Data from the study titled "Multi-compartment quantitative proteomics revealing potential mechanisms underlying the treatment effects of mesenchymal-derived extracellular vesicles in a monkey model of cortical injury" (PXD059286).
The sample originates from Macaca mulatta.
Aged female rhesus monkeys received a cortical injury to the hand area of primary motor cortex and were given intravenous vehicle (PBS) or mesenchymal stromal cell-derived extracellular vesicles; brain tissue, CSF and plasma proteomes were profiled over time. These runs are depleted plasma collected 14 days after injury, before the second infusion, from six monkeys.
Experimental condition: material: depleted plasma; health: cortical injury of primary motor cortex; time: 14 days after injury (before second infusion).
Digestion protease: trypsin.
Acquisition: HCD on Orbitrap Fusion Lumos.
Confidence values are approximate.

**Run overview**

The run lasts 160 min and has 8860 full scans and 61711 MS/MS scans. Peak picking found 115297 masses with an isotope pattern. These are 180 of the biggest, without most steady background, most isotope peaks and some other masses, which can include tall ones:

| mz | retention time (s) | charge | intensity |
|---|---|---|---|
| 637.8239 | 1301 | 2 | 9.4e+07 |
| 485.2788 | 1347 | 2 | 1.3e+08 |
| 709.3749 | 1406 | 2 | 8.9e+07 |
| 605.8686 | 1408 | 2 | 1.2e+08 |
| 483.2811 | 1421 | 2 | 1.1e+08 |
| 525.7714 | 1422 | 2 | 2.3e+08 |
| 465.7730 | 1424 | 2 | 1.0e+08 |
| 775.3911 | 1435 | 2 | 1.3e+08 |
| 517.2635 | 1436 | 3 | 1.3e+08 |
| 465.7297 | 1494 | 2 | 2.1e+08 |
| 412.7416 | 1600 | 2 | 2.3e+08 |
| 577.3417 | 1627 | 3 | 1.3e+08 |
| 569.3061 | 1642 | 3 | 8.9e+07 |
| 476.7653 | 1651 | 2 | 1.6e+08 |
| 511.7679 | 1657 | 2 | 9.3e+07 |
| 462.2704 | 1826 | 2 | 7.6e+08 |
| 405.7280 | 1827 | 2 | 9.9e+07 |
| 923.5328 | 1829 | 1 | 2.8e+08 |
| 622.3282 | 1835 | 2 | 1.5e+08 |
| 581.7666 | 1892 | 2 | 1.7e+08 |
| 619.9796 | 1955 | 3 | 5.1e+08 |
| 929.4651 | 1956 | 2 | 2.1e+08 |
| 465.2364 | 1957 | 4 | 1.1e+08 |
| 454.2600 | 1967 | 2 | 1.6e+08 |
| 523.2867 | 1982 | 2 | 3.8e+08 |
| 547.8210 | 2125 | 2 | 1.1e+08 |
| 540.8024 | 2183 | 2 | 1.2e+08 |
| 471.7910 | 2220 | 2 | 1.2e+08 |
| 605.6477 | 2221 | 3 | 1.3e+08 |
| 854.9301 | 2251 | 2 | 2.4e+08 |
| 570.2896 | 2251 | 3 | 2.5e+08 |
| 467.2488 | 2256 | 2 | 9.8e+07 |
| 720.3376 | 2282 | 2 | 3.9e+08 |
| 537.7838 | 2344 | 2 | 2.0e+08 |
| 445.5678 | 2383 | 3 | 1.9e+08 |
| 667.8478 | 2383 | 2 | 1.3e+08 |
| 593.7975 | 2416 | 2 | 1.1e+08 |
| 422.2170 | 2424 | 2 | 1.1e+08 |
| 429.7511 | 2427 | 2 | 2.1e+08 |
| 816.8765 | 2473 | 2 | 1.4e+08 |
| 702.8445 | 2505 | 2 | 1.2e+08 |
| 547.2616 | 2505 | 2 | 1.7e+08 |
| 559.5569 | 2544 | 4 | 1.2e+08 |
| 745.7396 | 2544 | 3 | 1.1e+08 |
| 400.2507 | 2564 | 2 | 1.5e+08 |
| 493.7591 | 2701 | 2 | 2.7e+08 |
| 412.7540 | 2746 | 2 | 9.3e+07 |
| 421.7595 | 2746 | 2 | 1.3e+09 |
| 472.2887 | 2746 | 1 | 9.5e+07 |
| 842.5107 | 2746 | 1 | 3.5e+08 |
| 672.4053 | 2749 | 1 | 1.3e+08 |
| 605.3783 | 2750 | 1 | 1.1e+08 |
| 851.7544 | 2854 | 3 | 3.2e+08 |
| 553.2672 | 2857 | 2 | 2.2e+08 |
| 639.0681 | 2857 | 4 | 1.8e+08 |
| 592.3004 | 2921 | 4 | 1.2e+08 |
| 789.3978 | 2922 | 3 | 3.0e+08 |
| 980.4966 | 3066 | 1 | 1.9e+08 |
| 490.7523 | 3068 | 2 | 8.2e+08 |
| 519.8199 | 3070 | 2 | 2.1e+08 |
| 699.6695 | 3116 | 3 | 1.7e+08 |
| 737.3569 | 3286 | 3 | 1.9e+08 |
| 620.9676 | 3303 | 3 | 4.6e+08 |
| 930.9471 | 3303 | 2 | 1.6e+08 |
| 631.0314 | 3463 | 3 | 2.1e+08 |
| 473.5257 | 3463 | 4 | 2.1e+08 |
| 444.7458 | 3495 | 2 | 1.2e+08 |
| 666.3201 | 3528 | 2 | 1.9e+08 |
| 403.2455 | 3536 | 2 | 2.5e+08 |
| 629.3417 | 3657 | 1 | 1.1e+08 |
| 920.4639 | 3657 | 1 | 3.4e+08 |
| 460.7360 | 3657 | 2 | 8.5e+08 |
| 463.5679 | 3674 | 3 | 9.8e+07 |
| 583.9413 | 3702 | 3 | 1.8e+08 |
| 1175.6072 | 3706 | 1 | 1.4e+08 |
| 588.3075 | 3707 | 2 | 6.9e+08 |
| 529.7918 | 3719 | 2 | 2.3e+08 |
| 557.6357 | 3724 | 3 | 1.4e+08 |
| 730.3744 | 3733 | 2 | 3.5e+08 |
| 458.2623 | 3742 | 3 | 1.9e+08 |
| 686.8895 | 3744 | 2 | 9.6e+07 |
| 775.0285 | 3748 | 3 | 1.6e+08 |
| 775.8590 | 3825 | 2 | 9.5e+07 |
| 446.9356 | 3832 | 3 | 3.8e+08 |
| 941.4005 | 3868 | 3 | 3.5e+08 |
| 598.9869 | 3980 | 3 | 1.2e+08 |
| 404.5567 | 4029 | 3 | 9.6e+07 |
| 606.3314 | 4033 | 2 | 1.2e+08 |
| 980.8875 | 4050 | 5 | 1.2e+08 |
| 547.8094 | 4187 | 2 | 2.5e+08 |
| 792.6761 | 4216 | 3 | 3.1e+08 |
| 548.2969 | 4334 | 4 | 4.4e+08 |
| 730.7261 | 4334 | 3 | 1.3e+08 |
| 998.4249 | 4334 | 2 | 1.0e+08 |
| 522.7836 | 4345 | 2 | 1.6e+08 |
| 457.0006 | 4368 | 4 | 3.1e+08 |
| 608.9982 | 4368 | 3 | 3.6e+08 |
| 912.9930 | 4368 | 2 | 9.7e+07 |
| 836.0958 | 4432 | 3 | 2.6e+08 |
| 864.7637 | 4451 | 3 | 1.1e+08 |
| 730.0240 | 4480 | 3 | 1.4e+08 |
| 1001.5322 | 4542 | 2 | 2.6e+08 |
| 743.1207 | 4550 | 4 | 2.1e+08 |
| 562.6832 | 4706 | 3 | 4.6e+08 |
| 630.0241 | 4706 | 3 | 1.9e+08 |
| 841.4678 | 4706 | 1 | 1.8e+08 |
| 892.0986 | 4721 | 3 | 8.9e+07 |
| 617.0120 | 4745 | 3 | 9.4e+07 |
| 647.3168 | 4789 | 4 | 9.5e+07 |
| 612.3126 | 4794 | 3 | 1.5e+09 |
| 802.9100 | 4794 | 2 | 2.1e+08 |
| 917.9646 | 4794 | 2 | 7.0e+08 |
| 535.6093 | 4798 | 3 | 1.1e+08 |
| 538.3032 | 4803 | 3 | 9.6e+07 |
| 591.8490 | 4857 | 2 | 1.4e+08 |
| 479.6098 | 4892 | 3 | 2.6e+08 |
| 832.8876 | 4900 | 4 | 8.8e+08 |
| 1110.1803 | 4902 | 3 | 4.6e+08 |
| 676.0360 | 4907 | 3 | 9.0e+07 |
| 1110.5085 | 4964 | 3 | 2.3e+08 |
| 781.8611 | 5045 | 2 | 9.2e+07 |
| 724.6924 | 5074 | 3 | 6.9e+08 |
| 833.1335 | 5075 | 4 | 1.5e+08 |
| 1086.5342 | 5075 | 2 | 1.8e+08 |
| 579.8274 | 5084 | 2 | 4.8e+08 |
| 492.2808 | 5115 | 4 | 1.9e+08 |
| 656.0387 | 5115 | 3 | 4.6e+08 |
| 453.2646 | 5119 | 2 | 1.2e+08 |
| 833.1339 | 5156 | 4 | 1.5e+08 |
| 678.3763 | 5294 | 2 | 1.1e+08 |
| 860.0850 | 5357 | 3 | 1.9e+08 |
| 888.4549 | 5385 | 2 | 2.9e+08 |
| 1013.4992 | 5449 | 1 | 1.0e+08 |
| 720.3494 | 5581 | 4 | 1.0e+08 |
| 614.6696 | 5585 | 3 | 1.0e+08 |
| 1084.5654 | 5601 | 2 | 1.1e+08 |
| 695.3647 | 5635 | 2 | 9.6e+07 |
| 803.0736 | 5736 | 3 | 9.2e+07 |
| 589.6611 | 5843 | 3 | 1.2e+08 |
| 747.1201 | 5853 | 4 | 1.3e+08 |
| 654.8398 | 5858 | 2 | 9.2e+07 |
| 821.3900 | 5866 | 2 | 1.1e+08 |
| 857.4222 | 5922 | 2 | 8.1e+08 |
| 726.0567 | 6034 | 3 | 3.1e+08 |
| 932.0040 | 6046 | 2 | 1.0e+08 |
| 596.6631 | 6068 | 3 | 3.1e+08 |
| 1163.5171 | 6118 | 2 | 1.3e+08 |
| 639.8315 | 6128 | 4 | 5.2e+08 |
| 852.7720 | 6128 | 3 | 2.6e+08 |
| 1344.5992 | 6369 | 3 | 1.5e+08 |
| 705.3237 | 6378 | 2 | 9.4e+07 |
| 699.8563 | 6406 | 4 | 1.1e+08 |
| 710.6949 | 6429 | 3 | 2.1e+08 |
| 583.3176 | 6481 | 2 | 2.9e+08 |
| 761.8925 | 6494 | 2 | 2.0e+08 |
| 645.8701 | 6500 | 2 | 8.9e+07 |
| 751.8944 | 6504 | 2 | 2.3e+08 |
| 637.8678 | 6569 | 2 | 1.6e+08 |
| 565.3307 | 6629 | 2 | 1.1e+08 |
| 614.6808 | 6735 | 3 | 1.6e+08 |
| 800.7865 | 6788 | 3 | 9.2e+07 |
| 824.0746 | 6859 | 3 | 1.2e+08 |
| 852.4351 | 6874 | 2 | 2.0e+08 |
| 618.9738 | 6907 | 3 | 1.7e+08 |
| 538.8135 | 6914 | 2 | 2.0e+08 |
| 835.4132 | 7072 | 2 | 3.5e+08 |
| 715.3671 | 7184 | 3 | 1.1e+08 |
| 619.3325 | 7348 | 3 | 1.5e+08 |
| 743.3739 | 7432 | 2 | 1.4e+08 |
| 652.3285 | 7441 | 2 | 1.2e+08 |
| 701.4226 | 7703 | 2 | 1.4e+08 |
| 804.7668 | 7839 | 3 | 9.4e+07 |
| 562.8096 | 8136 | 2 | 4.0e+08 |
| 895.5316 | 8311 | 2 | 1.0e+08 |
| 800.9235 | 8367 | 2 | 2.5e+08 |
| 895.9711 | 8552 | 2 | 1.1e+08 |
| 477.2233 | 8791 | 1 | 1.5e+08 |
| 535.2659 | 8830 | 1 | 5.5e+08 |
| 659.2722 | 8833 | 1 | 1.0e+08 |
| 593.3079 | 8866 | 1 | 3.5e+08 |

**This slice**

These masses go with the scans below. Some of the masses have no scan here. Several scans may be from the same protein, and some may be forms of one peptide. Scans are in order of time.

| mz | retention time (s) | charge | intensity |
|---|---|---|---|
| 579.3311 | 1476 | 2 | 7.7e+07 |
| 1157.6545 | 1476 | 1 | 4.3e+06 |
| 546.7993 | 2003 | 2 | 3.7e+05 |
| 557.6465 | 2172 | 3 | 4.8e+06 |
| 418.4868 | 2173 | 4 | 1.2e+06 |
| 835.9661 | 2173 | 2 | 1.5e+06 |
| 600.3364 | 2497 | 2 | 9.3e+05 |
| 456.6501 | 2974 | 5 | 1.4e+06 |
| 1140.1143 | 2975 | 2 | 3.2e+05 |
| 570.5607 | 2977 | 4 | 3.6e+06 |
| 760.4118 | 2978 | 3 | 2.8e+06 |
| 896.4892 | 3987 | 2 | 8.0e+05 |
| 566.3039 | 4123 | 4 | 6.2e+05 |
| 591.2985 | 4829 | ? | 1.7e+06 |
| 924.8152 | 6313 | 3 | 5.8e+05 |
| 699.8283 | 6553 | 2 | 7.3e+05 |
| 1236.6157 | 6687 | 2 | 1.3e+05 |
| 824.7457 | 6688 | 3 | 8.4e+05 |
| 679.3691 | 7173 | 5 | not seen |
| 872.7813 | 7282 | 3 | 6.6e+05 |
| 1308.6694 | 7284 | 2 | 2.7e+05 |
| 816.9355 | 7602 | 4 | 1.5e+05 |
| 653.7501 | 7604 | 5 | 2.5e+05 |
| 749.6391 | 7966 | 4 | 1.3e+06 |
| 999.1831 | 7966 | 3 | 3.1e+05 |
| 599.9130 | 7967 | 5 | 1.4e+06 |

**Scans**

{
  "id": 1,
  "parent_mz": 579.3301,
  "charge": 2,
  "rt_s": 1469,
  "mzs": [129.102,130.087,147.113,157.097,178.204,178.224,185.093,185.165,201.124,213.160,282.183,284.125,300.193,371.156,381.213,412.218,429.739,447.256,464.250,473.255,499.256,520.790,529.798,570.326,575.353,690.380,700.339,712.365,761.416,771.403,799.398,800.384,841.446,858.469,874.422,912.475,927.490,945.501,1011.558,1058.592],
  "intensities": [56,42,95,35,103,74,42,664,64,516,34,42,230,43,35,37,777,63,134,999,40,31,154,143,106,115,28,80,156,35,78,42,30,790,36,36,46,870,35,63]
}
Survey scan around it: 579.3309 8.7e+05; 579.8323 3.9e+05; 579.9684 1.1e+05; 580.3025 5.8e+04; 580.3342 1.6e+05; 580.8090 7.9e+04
Suggested sequence: VLSPADKSNVK
Chance of being right: 0.99
Other candidates: none
Labelled peaks: 129.102 y1-H2O | 130.087 y1-NH3 | 147.113 y1 | 157.097 internal SP-CO | 185.093 internal SP | 185.165 a2 | 201.124 internal LS | 213.160 b2 | 282.183 b3-H2O | 284.125 internal PAD | 300.193 b3 | 371.156 internal SPAD | 381.213 y7 2+ | 412.218 internal PADK | 429.739 y8 2+ | 447.256 y4 | 464.250 y9-H2O 2+ | 473.255 y9 2+ | 499.256 internal PADKS | 520.790 y10-H2O 2+ | 529.798 y10 2+ | 570.326 p-H2O 2+ | 575.353 y5 | 690.380 y6 | 761.416 y7 | 841.446 y8-NH3 | 858.469 y8 | 912.475 b9 | 927.490 y9-H2O | 945.501 y9 | 1011.558 b10 | 1058.592 y10

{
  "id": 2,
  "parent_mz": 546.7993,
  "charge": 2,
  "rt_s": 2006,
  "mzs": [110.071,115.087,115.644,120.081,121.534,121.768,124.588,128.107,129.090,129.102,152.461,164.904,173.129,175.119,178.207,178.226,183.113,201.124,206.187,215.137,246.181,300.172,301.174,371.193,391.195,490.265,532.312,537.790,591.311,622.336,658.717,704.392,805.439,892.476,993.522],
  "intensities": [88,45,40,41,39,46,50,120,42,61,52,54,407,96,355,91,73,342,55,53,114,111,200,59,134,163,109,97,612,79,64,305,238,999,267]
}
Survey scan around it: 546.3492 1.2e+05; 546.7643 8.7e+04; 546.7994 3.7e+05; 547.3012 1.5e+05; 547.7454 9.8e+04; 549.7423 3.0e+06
Suggested sequence: VTSTLTVSER
Chance of being right: 0.99
Other candidates: none
Labelled peaks: 173.129 a2 | 175.119 y1 | 183.113 b2-H2O | 201.124 b2 | 371.193 b4-H2O | 391.195 y3 | 490.265 y4 | 537.790 p-H2O 2+ | 591.311 y5 | 704.392 y6 | 805.439 y7 | 892.476 y8 | 993.522 y9

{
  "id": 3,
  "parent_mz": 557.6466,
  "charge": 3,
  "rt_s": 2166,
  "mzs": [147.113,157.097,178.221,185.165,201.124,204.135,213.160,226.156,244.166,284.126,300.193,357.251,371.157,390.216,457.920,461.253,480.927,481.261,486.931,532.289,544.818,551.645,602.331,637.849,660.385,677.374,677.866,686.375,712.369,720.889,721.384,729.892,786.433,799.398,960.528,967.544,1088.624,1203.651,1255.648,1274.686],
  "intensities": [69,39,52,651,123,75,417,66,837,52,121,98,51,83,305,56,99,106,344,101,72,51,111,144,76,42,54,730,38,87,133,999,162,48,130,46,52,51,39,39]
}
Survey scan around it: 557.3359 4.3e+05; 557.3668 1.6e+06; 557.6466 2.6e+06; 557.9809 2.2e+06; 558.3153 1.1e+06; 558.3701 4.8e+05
Against scan 1, the neutral mass is about 513.27 Da heavier. Recurring here: scan 1's b2, b3 and y1. Shifted by that mass, divided by the ion's charge: that scan's y4 to 960.528 (y9 here), y5 to 1088.624 (y10 here), y6 to 1203.651 (y11 here), y7 to 1274.686 (y12 here), y7 2+ to 637.849 (y12 2+ here).
Suggested sequence: VLSPADKSNVKAAWGK
Chance of being right: 0.99
Other candidates: none
Labelled peaks: 147.113 y1 | 185.165 a2 | 201.124 internal LS | 204.135 y2 | 213.160 b2 | 284.126 internal PAD | 300.193 b3 | 371.157 internal SPAD | 390.216 y3 | 457.920 y13 3+ | 461.253 y4 | 486.931 y14 3+ | 532.289 y5 | 544.818 y10 2+ | 551.645 p-H2O 3+ | 602.331 y11 2+ | 637.849 y12 2+ | 660.385 y6 | 677.374 y13-H2O 2+ | 677.866 y13-NH3 2+ | 686.375 y13 2+ | 720.889 y14-H2O 2+ | 721.384 y14-NH3 2+ | 729.892 y14 2+ | 786.433 y15 2+ | 960.528 y9 | 1088.624 y10 | 1203.651 y11 | 1274.686 y12

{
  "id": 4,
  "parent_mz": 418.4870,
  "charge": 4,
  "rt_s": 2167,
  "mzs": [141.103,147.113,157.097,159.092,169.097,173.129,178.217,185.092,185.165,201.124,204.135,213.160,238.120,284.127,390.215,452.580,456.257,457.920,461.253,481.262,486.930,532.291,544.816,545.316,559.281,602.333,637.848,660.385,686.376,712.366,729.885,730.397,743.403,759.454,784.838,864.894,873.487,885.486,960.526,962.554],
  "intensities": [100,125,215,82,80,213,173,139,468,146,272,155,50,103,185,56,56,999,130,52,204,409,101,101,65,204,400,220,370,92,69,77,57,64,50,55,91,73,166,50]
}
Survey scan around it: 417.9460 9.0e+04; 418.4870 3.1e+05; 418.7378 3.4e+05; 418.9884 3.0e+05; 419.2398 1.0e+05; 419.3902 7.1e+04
Same neutral mass as scan 3, in a different charge state and at about the same time. The peaks in common include that scan's y9, y10 2+, y11 2+, y12 2+, y13 2+, y13 3+, y14 2+ and y14 3+.
Suggested sequence: VLSPADKSNVKAAWGK
Chance of being right: 0.99
Other candidates: none
Labelled peaks: 141.103 internal PA-CO | 147.113 y1 | 157.097 internal SP-CO | 159.092 W immonium | 169.097 internal PA | 173.129 internal LS-CO | 185.092 internal SP | 185.165 a2 | 201.124 internal LS | 204.135 y2 | 213.160 b2 | 284.127 internal PAD | 390.215 y3 | 457.920 y13 3+ | 461.253 y4 | 486.930 y14 3+ | 532.291 y5 | 544.816 y10 2+ | 545.316 y10 2+ isotope | 602.333 y11 2+ | 637.848 y12 2+ | 660.385 y6 | 686.376 y13 2+ | 729.885 y14 2+ | 759.454 y7 | 960.526 y9

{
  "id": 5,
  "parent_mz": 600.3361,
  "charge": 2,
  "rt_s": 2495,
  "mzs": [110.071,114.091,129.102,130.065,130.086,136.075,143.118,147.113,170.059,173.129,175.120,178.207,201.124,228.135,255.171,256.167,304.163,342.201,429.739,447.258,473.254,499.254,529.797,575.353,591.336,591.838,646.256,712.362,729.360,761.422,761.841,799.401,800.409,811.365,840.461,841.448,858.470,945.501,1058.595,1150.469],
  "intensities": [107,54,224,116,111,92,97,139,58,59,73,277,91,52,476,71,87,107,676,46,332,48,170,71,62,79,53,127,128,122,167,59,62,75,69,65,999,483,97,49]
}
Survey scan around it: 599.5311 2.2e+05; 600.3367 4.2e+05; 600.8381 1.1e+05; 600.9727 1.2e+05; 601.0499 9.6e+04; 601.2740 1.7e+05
Relative to scan 1, this peptide measures about 42.01 Da heavier. The peaks in common include scan 1's y5, y7, y8, y8 2+, y9, y9 2+, y10 and y10 2+. Shifted by that mass: that scan's b2 to 255.171, b3 to 342.201.
Suggested sequence: (ac)-VLSPADKSNVK
Chance of being right: 0.99
Other candidates: none
Labelled peaks: 114.091 a1 | 129.102 y1-H2O | 130.086 y1-NH3 | 147.113 y1 | 173.129 internal LS-CO | 201.124 internal LS | 255.171 b2 | 342.201 b3 | 429.739 y8 2+ | 447.258 y4 | 473.254 y9 2+ | 499.254 internal PADKS | 529.797 y10 2+ | 575.353 y5 | 591.336 p-H2O 2+ | 591.838 p-H2O 2+ isotope | 761.422 y7 | 841.448 y8-NH3 | 858.470 y8 | 945.501 y9 | 1058.595 y10

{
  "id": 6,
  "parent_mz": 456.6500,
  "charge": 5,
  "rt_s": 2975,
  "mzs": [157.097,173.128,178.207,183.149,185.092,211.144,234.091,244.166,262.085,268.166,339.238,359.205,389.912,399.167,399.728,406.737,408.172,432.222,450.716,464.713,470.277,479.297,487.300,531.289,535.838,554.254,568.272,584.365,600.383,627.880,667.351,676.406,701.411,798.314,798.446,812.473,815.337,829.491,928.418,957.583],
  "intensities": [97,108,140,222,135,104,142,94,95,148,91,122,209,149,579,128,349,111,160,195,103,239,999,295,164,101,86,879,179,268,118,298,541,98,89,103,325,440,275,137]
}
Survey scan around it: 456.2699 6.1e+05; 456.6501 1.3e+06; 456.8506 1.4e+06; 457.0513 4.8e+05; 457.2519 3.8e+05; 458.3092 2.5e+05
Suggested sequence: C(cam)TVTHTDLPSPLKQTISRPK
Chance of being right: 0.99
Other candidates: none
Labelled peaks: 157.097 internal PS-CO | 185.092 internal PS | 234.091 a2 | 244.166 y2 | 262.085 b2 | 339.238 internal PLK | 389.912 y10 3+ | 399.167 b7-H2O 2+ | 406.737 y7-NH3 2+ | 408.172 b7 2+ | 464.713 b8 2+ | 470.277 y4-NH3 | 479.297 y8 2+ | 487.300 y4 | 535.838 y9 2+ | 584.365 y10 2+ | 600.383 y5 | 627.880 y11 2+ | 676.406 y12 2+ | 815.337 b7 | 829.491 y7 | 928.418 b8 | 957.583 y8
Probably co-isolated: LPGIVAEGR [z=2] - 211.144 b2 | 268.166 b3 | 432.222 y4 | 531.289 y5 | 798.446 y8

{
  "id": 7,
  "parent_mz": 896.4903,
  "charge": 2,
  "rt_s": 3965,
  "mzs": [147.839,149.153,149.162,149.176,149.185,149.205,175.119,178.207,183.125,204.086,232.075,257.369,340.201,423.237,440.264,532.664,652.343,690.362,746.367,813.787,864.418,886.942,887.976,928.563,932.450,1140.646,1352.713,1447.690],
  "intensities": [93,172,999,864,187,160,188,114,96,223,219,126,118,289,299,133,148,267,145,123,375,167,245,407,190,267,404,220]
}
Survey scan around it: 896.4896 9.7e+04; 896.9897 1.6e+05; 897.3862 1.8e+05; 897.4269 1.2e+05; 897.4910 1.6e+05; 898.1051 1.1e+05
Suggested sequence: GVAMHRPDVYLLPPAR
Chance of being right: 0.90
Other candidates: none
Labelled peaks: 175.119 y1 | 423.237 y4-NH3 | 440.264 y4 | 652.343 b6 | 864.418 b8 | 887.976 p-NH3 2+ | 928.563 y8 | 1140.646 y10 | 1352.713 b12

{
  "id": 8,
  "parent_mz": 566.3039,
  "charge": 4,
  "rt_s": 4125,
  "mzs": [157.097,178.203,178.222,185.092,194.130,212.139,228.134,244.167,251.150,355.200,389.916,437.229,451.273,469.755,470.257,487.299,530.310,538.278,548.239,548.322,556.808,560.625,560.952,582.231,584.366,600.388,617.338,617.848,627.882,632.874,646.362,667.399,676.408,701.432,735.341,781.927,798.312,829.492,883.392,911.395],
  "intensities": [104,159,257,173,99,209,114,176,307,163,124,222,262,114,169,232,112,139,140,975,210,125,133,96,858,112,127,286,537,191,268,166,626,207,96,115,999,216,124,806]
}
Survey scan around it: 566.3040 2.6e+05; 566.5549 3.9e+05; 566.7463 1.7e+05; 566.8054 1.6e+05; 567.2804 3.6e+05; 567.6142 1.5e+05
Compared with scan 6, the neutral mass is about 17.03 Da lighter. Recurring here: that scan's y2, y4, y5, y7, y10 2+, y10 3+, y11 2+ and y12 2+. Shifted by that mass: scan 6's b7 to 798.312, b8 to 911.395.
Suggested sequence: C(pyrocam)TVTHTDLPSPLKQTISRPK
Chance of being right: 0.70
Other candidates: none
Labelled peaks: 157.097 internal PS-CO | 185.092 internal PS | 244.167 y2 | 389.916 y10 3+ | 451.273 y12 3+ | 487.299 y4 | 548.239 b10 2+ | 582.231 b5 | 584.366 y10 2+ | 600.388 y5 | 627.882 y11 2+ | 667.399 y12-H2O 2+ | 676.408 y12 2+ | 701.432 y6 | 798.312 b7 | 829.492 y7 | 911.395 b8

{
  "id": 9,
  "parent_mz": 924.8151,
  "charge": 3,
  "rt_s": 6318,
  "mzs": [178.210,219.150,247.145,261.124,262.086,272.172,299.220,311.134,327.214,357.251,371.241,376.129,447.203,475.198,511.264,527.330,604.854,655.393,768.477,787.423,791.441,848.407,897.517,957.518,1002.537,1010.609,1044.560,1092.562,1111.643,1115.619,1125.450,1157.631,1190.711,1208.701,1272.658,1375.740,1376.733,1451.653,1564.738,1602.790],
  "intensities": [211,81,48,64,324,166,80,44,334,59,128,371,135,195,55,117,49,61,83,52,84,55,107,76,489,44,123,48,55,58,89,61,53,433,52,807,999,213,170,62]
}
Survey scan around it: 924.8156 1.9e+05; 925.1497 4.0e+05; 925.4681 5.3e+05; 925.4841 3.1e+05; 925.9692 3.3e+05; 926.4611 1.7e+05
Suggested sequence: RAVPPNNSNAAEDDLPTLELQGVVPR
Chance of being right: 0.99
Other candidates: none
Labelled peaks: 272.172 y2 | 299.220 a3 | 327.214 b3 | 371.241 y3 | 511.264 b10 2+ | 527.330 y5 | 604.854 y11 2+ | 655.393 y6 | 768.477 y7 | 897.517 y8 | 1010.609 y9 | 1092.562 b11 | 1111.643 y10 | 1208.701 y11 | 1451.653 b14 | 1564.738 b15
Probably co-isolated: TC(cam)NVPYIPNGVYSPLR [z=2] - 262.086 b2 | 376.129 b3 | 475.198 b4 | 791.441 y7 | 1002.537 y9 | 1115.619 y10 | 1375.740 y12

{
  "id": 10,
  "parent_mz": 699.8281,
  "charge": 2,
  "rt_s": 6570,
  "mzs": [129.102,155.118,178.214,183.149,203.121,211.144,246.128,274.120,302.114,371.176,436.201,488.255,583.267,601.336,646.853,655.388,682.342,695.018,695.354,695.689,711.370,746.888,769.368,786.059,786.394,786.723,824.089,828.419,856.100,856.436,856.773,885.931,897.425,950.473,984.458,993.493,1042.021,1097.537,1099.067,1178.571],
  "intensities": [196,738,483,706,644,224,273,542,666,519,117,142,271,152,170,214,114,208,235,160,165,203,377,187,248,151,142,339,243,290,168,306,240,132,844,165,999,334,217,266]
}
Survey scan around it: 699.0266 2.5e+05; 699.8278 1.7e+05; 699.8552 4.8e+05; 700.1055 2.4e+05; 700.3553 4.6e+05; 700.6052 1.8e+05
Suggested sequence: DWLSQSVFTC(cam)R
Chance of being right: 0.99
Other candidates: none
Labelled peaks: 274.120 a2 | 302.114 b2 | 436.201 y3 | 583.267 y4 | 682.342 y5 | 769.368 y6 | 897.425 y7 | 984.458 y8 | 1097.537 y9

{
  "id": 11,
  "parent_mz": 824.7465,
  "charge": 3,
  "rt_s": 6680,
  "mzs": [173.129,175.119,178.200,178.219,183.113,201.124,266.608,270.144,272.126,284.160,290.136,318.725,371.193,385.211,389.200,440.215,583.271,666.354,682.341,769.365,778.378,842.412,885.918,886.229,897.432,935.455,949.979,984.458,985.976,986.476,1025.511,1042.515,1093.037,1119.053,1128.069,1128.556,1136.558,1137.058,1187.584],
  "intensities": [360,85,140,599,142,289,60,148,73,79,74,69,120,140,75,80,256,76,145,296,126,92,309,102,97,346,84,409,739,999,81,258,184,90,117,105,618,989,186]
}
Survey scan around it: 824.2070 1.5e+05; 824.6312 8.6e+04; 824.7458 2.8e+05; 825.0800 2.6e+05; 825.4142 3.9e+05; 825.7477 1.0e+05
Against scan 10, this peptide measures about 1073.58 Da heavier. The peaks in common include that scan's y4, y5, y6, y7 and y8.
Suggested sequence: VTSTLTVSERDWLSQSVFTC(cam)R
Chance of being right: 0.99
Other candidates: none
Labelled peaks: 173.129 a2 | 175.119 y1 | 183.113 b2-H2O | 201.124 b2 | 270.144 b3-H2O | 272.126 internal TST-H2O | 290.136 internal TST | 371.193 b4-H2O | 389.200 b4 | 440.215 y7-H2O 2+ | 583.271 y4 | 682.341 y5 | 769.365 y6 | 842.412 y13 2+ | 885.918 y14 2+ | 897.432 y7 | 935.455 y15 2+ | 984.458 y8 | 985.976 y16 2+ | 986.476 y16 2+ isotope | 1042.515 y17 2+ | 1093.037 y18 2+ | 1136.558 y19 2+ | 1137.058 y19 2+ isotope

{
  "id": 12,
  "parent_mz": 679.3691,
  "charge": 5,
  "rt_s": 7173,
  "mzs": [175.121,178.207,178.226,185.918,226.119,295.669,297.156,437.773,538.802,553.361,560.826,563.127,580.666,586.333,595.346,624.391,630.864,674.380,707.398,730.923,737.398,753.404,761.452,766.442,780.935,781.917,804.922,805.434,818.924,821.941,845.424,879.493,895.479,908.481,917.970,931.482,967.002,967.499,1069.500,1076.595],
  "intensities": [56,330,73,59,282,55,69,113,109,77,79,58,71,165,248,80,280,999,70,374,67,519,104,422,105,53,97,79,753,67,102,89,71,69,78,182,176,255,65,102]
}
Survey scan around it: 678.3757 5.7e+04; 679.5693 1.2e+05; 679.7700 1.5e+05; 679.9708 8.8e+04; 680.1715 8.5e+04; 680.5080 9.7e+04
Suggested sequence: KVADALTLAVGHVDDMPQALSALSDLHAHKLR
Chance of being right: 0.90
Other candidates: none
Labelled peaks: 175.121 y1 | 226.119 internal PQ | 297.156 internal PQA | 437.773 y7 2+ | 538.802 y9 2+ | 553.361 y4 | 586.333 y16 3+ | 595.346 y10 2+ | 624.391 y5 | 630.864 y11 2+ | 674.380 y12 2+ | 730.923 y13 2+ | 753.404 b15 2+ | 761.452 y6 | 766.442 y14 2+ | 818.924 b16 2+ | 931.482 b18 2+ | 967.002 b19 2+ | 967.499 b19 2+ isotope | 1076.595 y9

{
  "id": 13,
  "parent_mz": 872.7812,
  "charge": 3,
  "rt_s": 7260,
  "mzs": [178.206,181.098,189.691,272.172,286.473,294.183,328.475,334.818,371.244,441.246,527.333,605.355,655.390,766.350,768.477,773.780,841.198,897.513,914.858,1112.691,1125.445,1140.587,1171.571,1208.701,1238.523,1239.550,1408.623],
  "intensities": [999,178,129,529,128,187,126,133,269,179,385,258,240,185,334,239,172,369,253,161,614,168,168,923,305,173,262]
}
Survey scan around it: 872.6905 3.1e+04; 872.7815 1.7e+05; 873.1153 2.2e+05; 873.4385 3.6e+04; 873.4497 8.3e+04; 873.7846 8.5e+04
Against scan 9, the neutral mass is about 156.10 Da lighter. The peaks in common include scan 9's y2, y3, y5, y6, y7, y8 and y11. Shifted by that mass: scan 9's b15 to 1408.623 (b14 here).
Suggested sequence: AVPPNNSNAAEDDLPTLELQGVVPR
Chance of being right: 0.90
Other candidates: none
Labelled peaks: 272.172 y2 | 294.183 internal VPP | 371.244 y3 | 527.333 y5 | 655.390 y6 | 768.477 y7 | 897.513 y8 | 1208.701 y11 | 1408.623 b14

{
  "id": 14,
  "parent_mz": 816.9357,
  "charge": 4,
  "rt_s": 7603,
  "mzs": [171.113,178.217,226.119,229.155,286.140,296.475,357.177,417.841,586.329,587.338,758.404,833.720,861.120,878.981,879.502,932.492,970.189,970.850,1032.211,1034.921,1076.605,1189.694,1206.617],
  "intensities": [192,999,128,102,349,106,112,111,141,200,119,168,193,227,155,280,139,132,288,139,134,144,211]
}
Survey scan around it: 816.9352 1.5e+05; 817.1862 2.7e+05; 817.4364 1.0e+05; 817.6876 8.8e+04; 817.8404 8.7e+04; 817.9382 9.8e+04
Suggested sequence: VADALTLAVGHVDDMPQALSALSDLHAHKLR
Chance of being right: 0.90
Other candidates: none
Labelled peaks: 171.113 b2 | 226.119 internal PQ | 286.140 b3 | 357.177 b4 | 586.329 y16 3+ | 861.120 y24 3+ | 932.492 y26 3+ | 970.189 y27 3+ | 1032.211 y29 3+ | 1076.605 y9 | 1189.694 y10

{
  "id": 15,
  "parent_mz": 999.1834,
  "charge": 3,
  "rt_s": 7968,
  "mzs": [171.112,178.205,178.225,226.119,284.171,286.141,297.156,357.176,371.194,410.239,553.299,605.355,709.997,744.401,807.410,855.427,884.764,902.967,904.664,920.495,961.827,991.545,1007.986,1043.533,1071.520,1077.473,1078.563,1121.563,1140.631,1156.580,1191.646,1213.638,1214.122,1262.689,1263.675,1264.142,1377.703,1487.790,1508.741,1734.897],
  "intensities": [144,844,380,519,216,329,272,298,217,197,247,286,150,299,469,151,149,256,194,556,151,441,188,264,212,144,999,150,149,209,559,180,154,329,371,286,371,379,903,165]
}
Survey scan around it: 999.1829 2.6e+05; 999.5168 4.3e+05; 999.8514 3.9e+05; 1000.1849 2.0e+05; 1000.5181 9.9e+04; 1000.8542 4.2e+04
Compared with scan 14, the neutral mass is about 269.19 Da lighter. The peaks in common include that scan's b2, b3 and b4. Shifted by that mass: that scan's y9 to 807.410 (y7 here), y10 to 920.495 (y8 here).
Suggested sequence: VADALTLAVGHVDDMPQALSALSDLHAHK
Chance of being right: 0.99
Other candidates: none
Labelled peaks: 171.112 b2 | 226.119 internal PQ | 284.171 y2 | 286.141 b3 | 297.156 internal PQA | 357.176 b4 | 371.194 internal ADAL | 410.239 internal PQAL | 553.299 b6-H2O | 605.355 y5 | 744.401 y14 2+ | 807.410 y7 | 920.495 y8 | 991.545 y9 | 1071.520 y20 2+ | 1078.563 y10 | 1156.580 y22 2+ | 1191.646 y11 | 1262.689 b13 | 1377.703 b14 | 1487.790 y14 | 1508.741 b15

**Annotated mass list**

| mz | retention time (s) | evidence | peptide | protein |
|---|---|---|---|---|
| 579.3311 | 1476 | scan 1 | VLSPADKSNVK | HBA (or a close relative) |
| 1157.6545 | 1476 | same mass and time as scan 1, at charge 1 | VLSPADKSNVK | HBA (or a close relative) |
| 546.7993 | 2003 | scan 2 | VTSTLTVSER | Ig-like domain-containing protein (G7MWV9) |
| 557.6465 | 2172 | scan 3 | VLSPADKSNVKAAWGK | HBA (or a close relative) |
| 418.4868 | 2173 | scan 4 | VLSPADKSNVKAAWGK | HBA (or a close relative) |
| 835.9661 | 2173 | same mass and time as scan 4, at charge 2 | VLSPADKSNVKAAWGK | HBA (or a close relative) |
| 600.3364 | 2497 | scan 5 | (ac)-VLSPADKSNVK | HBA (or a close relative) |
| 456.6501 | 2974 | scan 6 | C(cam)TVTHTDLPSPLKQTISRPK | Ig-like domain-containing protein (G7MWV9) |
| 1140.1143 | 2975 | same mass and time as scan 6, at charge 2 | C(cam)TVTHTDLPSPLKQTISRPK | Ig-like domain-containing protein (G7MWV9) |
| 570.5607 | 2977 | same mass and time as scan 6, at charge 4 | C(cam)TVTHTDLPSPLKQTISRPK | Ig-like domain-containing protein (G7MWV9) |
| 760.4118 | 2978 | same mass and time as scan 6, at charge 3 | C(cam)TVTHTDLPSPLKQTISRPK | Ig-like domain-containing protein (G7MWV9) |
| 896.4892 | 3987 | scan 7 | GVAMHRPDVYLLPPAR | Ig-like domain-containing protein (G7MWV9) |
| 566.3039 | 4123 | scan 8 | C(pyrocam)TVTHTDLPSPLKQTISRPK (uncertain) | Ig-like domain-containing protein (G7MWV9), if the peptide is right |
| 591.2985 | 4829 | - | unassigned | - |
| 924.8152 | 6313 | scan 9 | RAVPPNNSNAAEDDLPTLELQGVVPR | F13A1 |
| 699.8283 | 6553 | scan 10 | DWLSQSVFTC(cam)R | Ig-like domain-containing protein (G7MWV9) |
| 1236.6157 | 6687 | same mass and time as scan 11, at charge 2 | VTSTLTVSERDWLSQSVFTC(cam)R | Ig-like domain-containing protein (G7MWV9) |
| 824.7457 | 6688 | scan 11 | VTSTLTVSERDWLSQSVFTC(cam)R | Ig-like domain-containing protein (G7MWV9) |
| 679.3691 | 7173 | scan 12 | KVADALTLAVGHVDDMPQALSALSDLHAHKLR | a variant or close relative of HBA |
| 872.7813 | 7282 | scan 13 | AVPPNNSNAAEDDLPTLELQGVVPR | F13A1 |
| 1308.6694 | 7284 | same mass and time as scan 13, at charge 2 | AVPPNNSNAAEDDLPTLELQGVVPR | F13A1 |
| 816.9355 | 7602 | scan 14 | VADALTLAVGHVDDMPQALSALSDLHAHKLR | a variant or close relative of HBA |
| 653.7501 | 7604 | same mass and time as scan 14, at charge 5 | VADALTLAVGHVDDMPQALSALSDLHAHKLR | a variant or close relative of HBA |
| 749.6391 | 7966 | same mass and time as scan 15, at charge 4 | VADALTLAVGHVDDMPQALSALSDLHAHK | a variant or close relative of HBA |
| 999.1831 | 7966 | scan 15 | VADALTLAVGHVDDMPQALSALSDLHAHK | a variant or close relative of HBA |
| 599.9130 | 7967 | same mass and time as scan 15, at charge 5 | VADALTLAVGHVDDMPQALSALSDLHAHK | a variant or close relative of HBA |

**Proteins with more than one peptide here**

- Scans 1, 3, 4, 5, 12, 14 and 15: 5 peptides of Hemoglobin subunit alpha (HBA, P63108) or of its close relatives.
- Scans 2, 6, 7, 10 and 11: 5 peptides of Ig-like domain-containing protein (EGK_18625, G7MWV9). These scans cover residues 325-345 and 450-485 of its 600 residues. Scan 8 may belong here too.
- Scans 9 and 13: 2 peptides of Coagulation factor XIII A chain (F13A1, F7D3L5). These scans cover residues 30-55 of its 749 residues.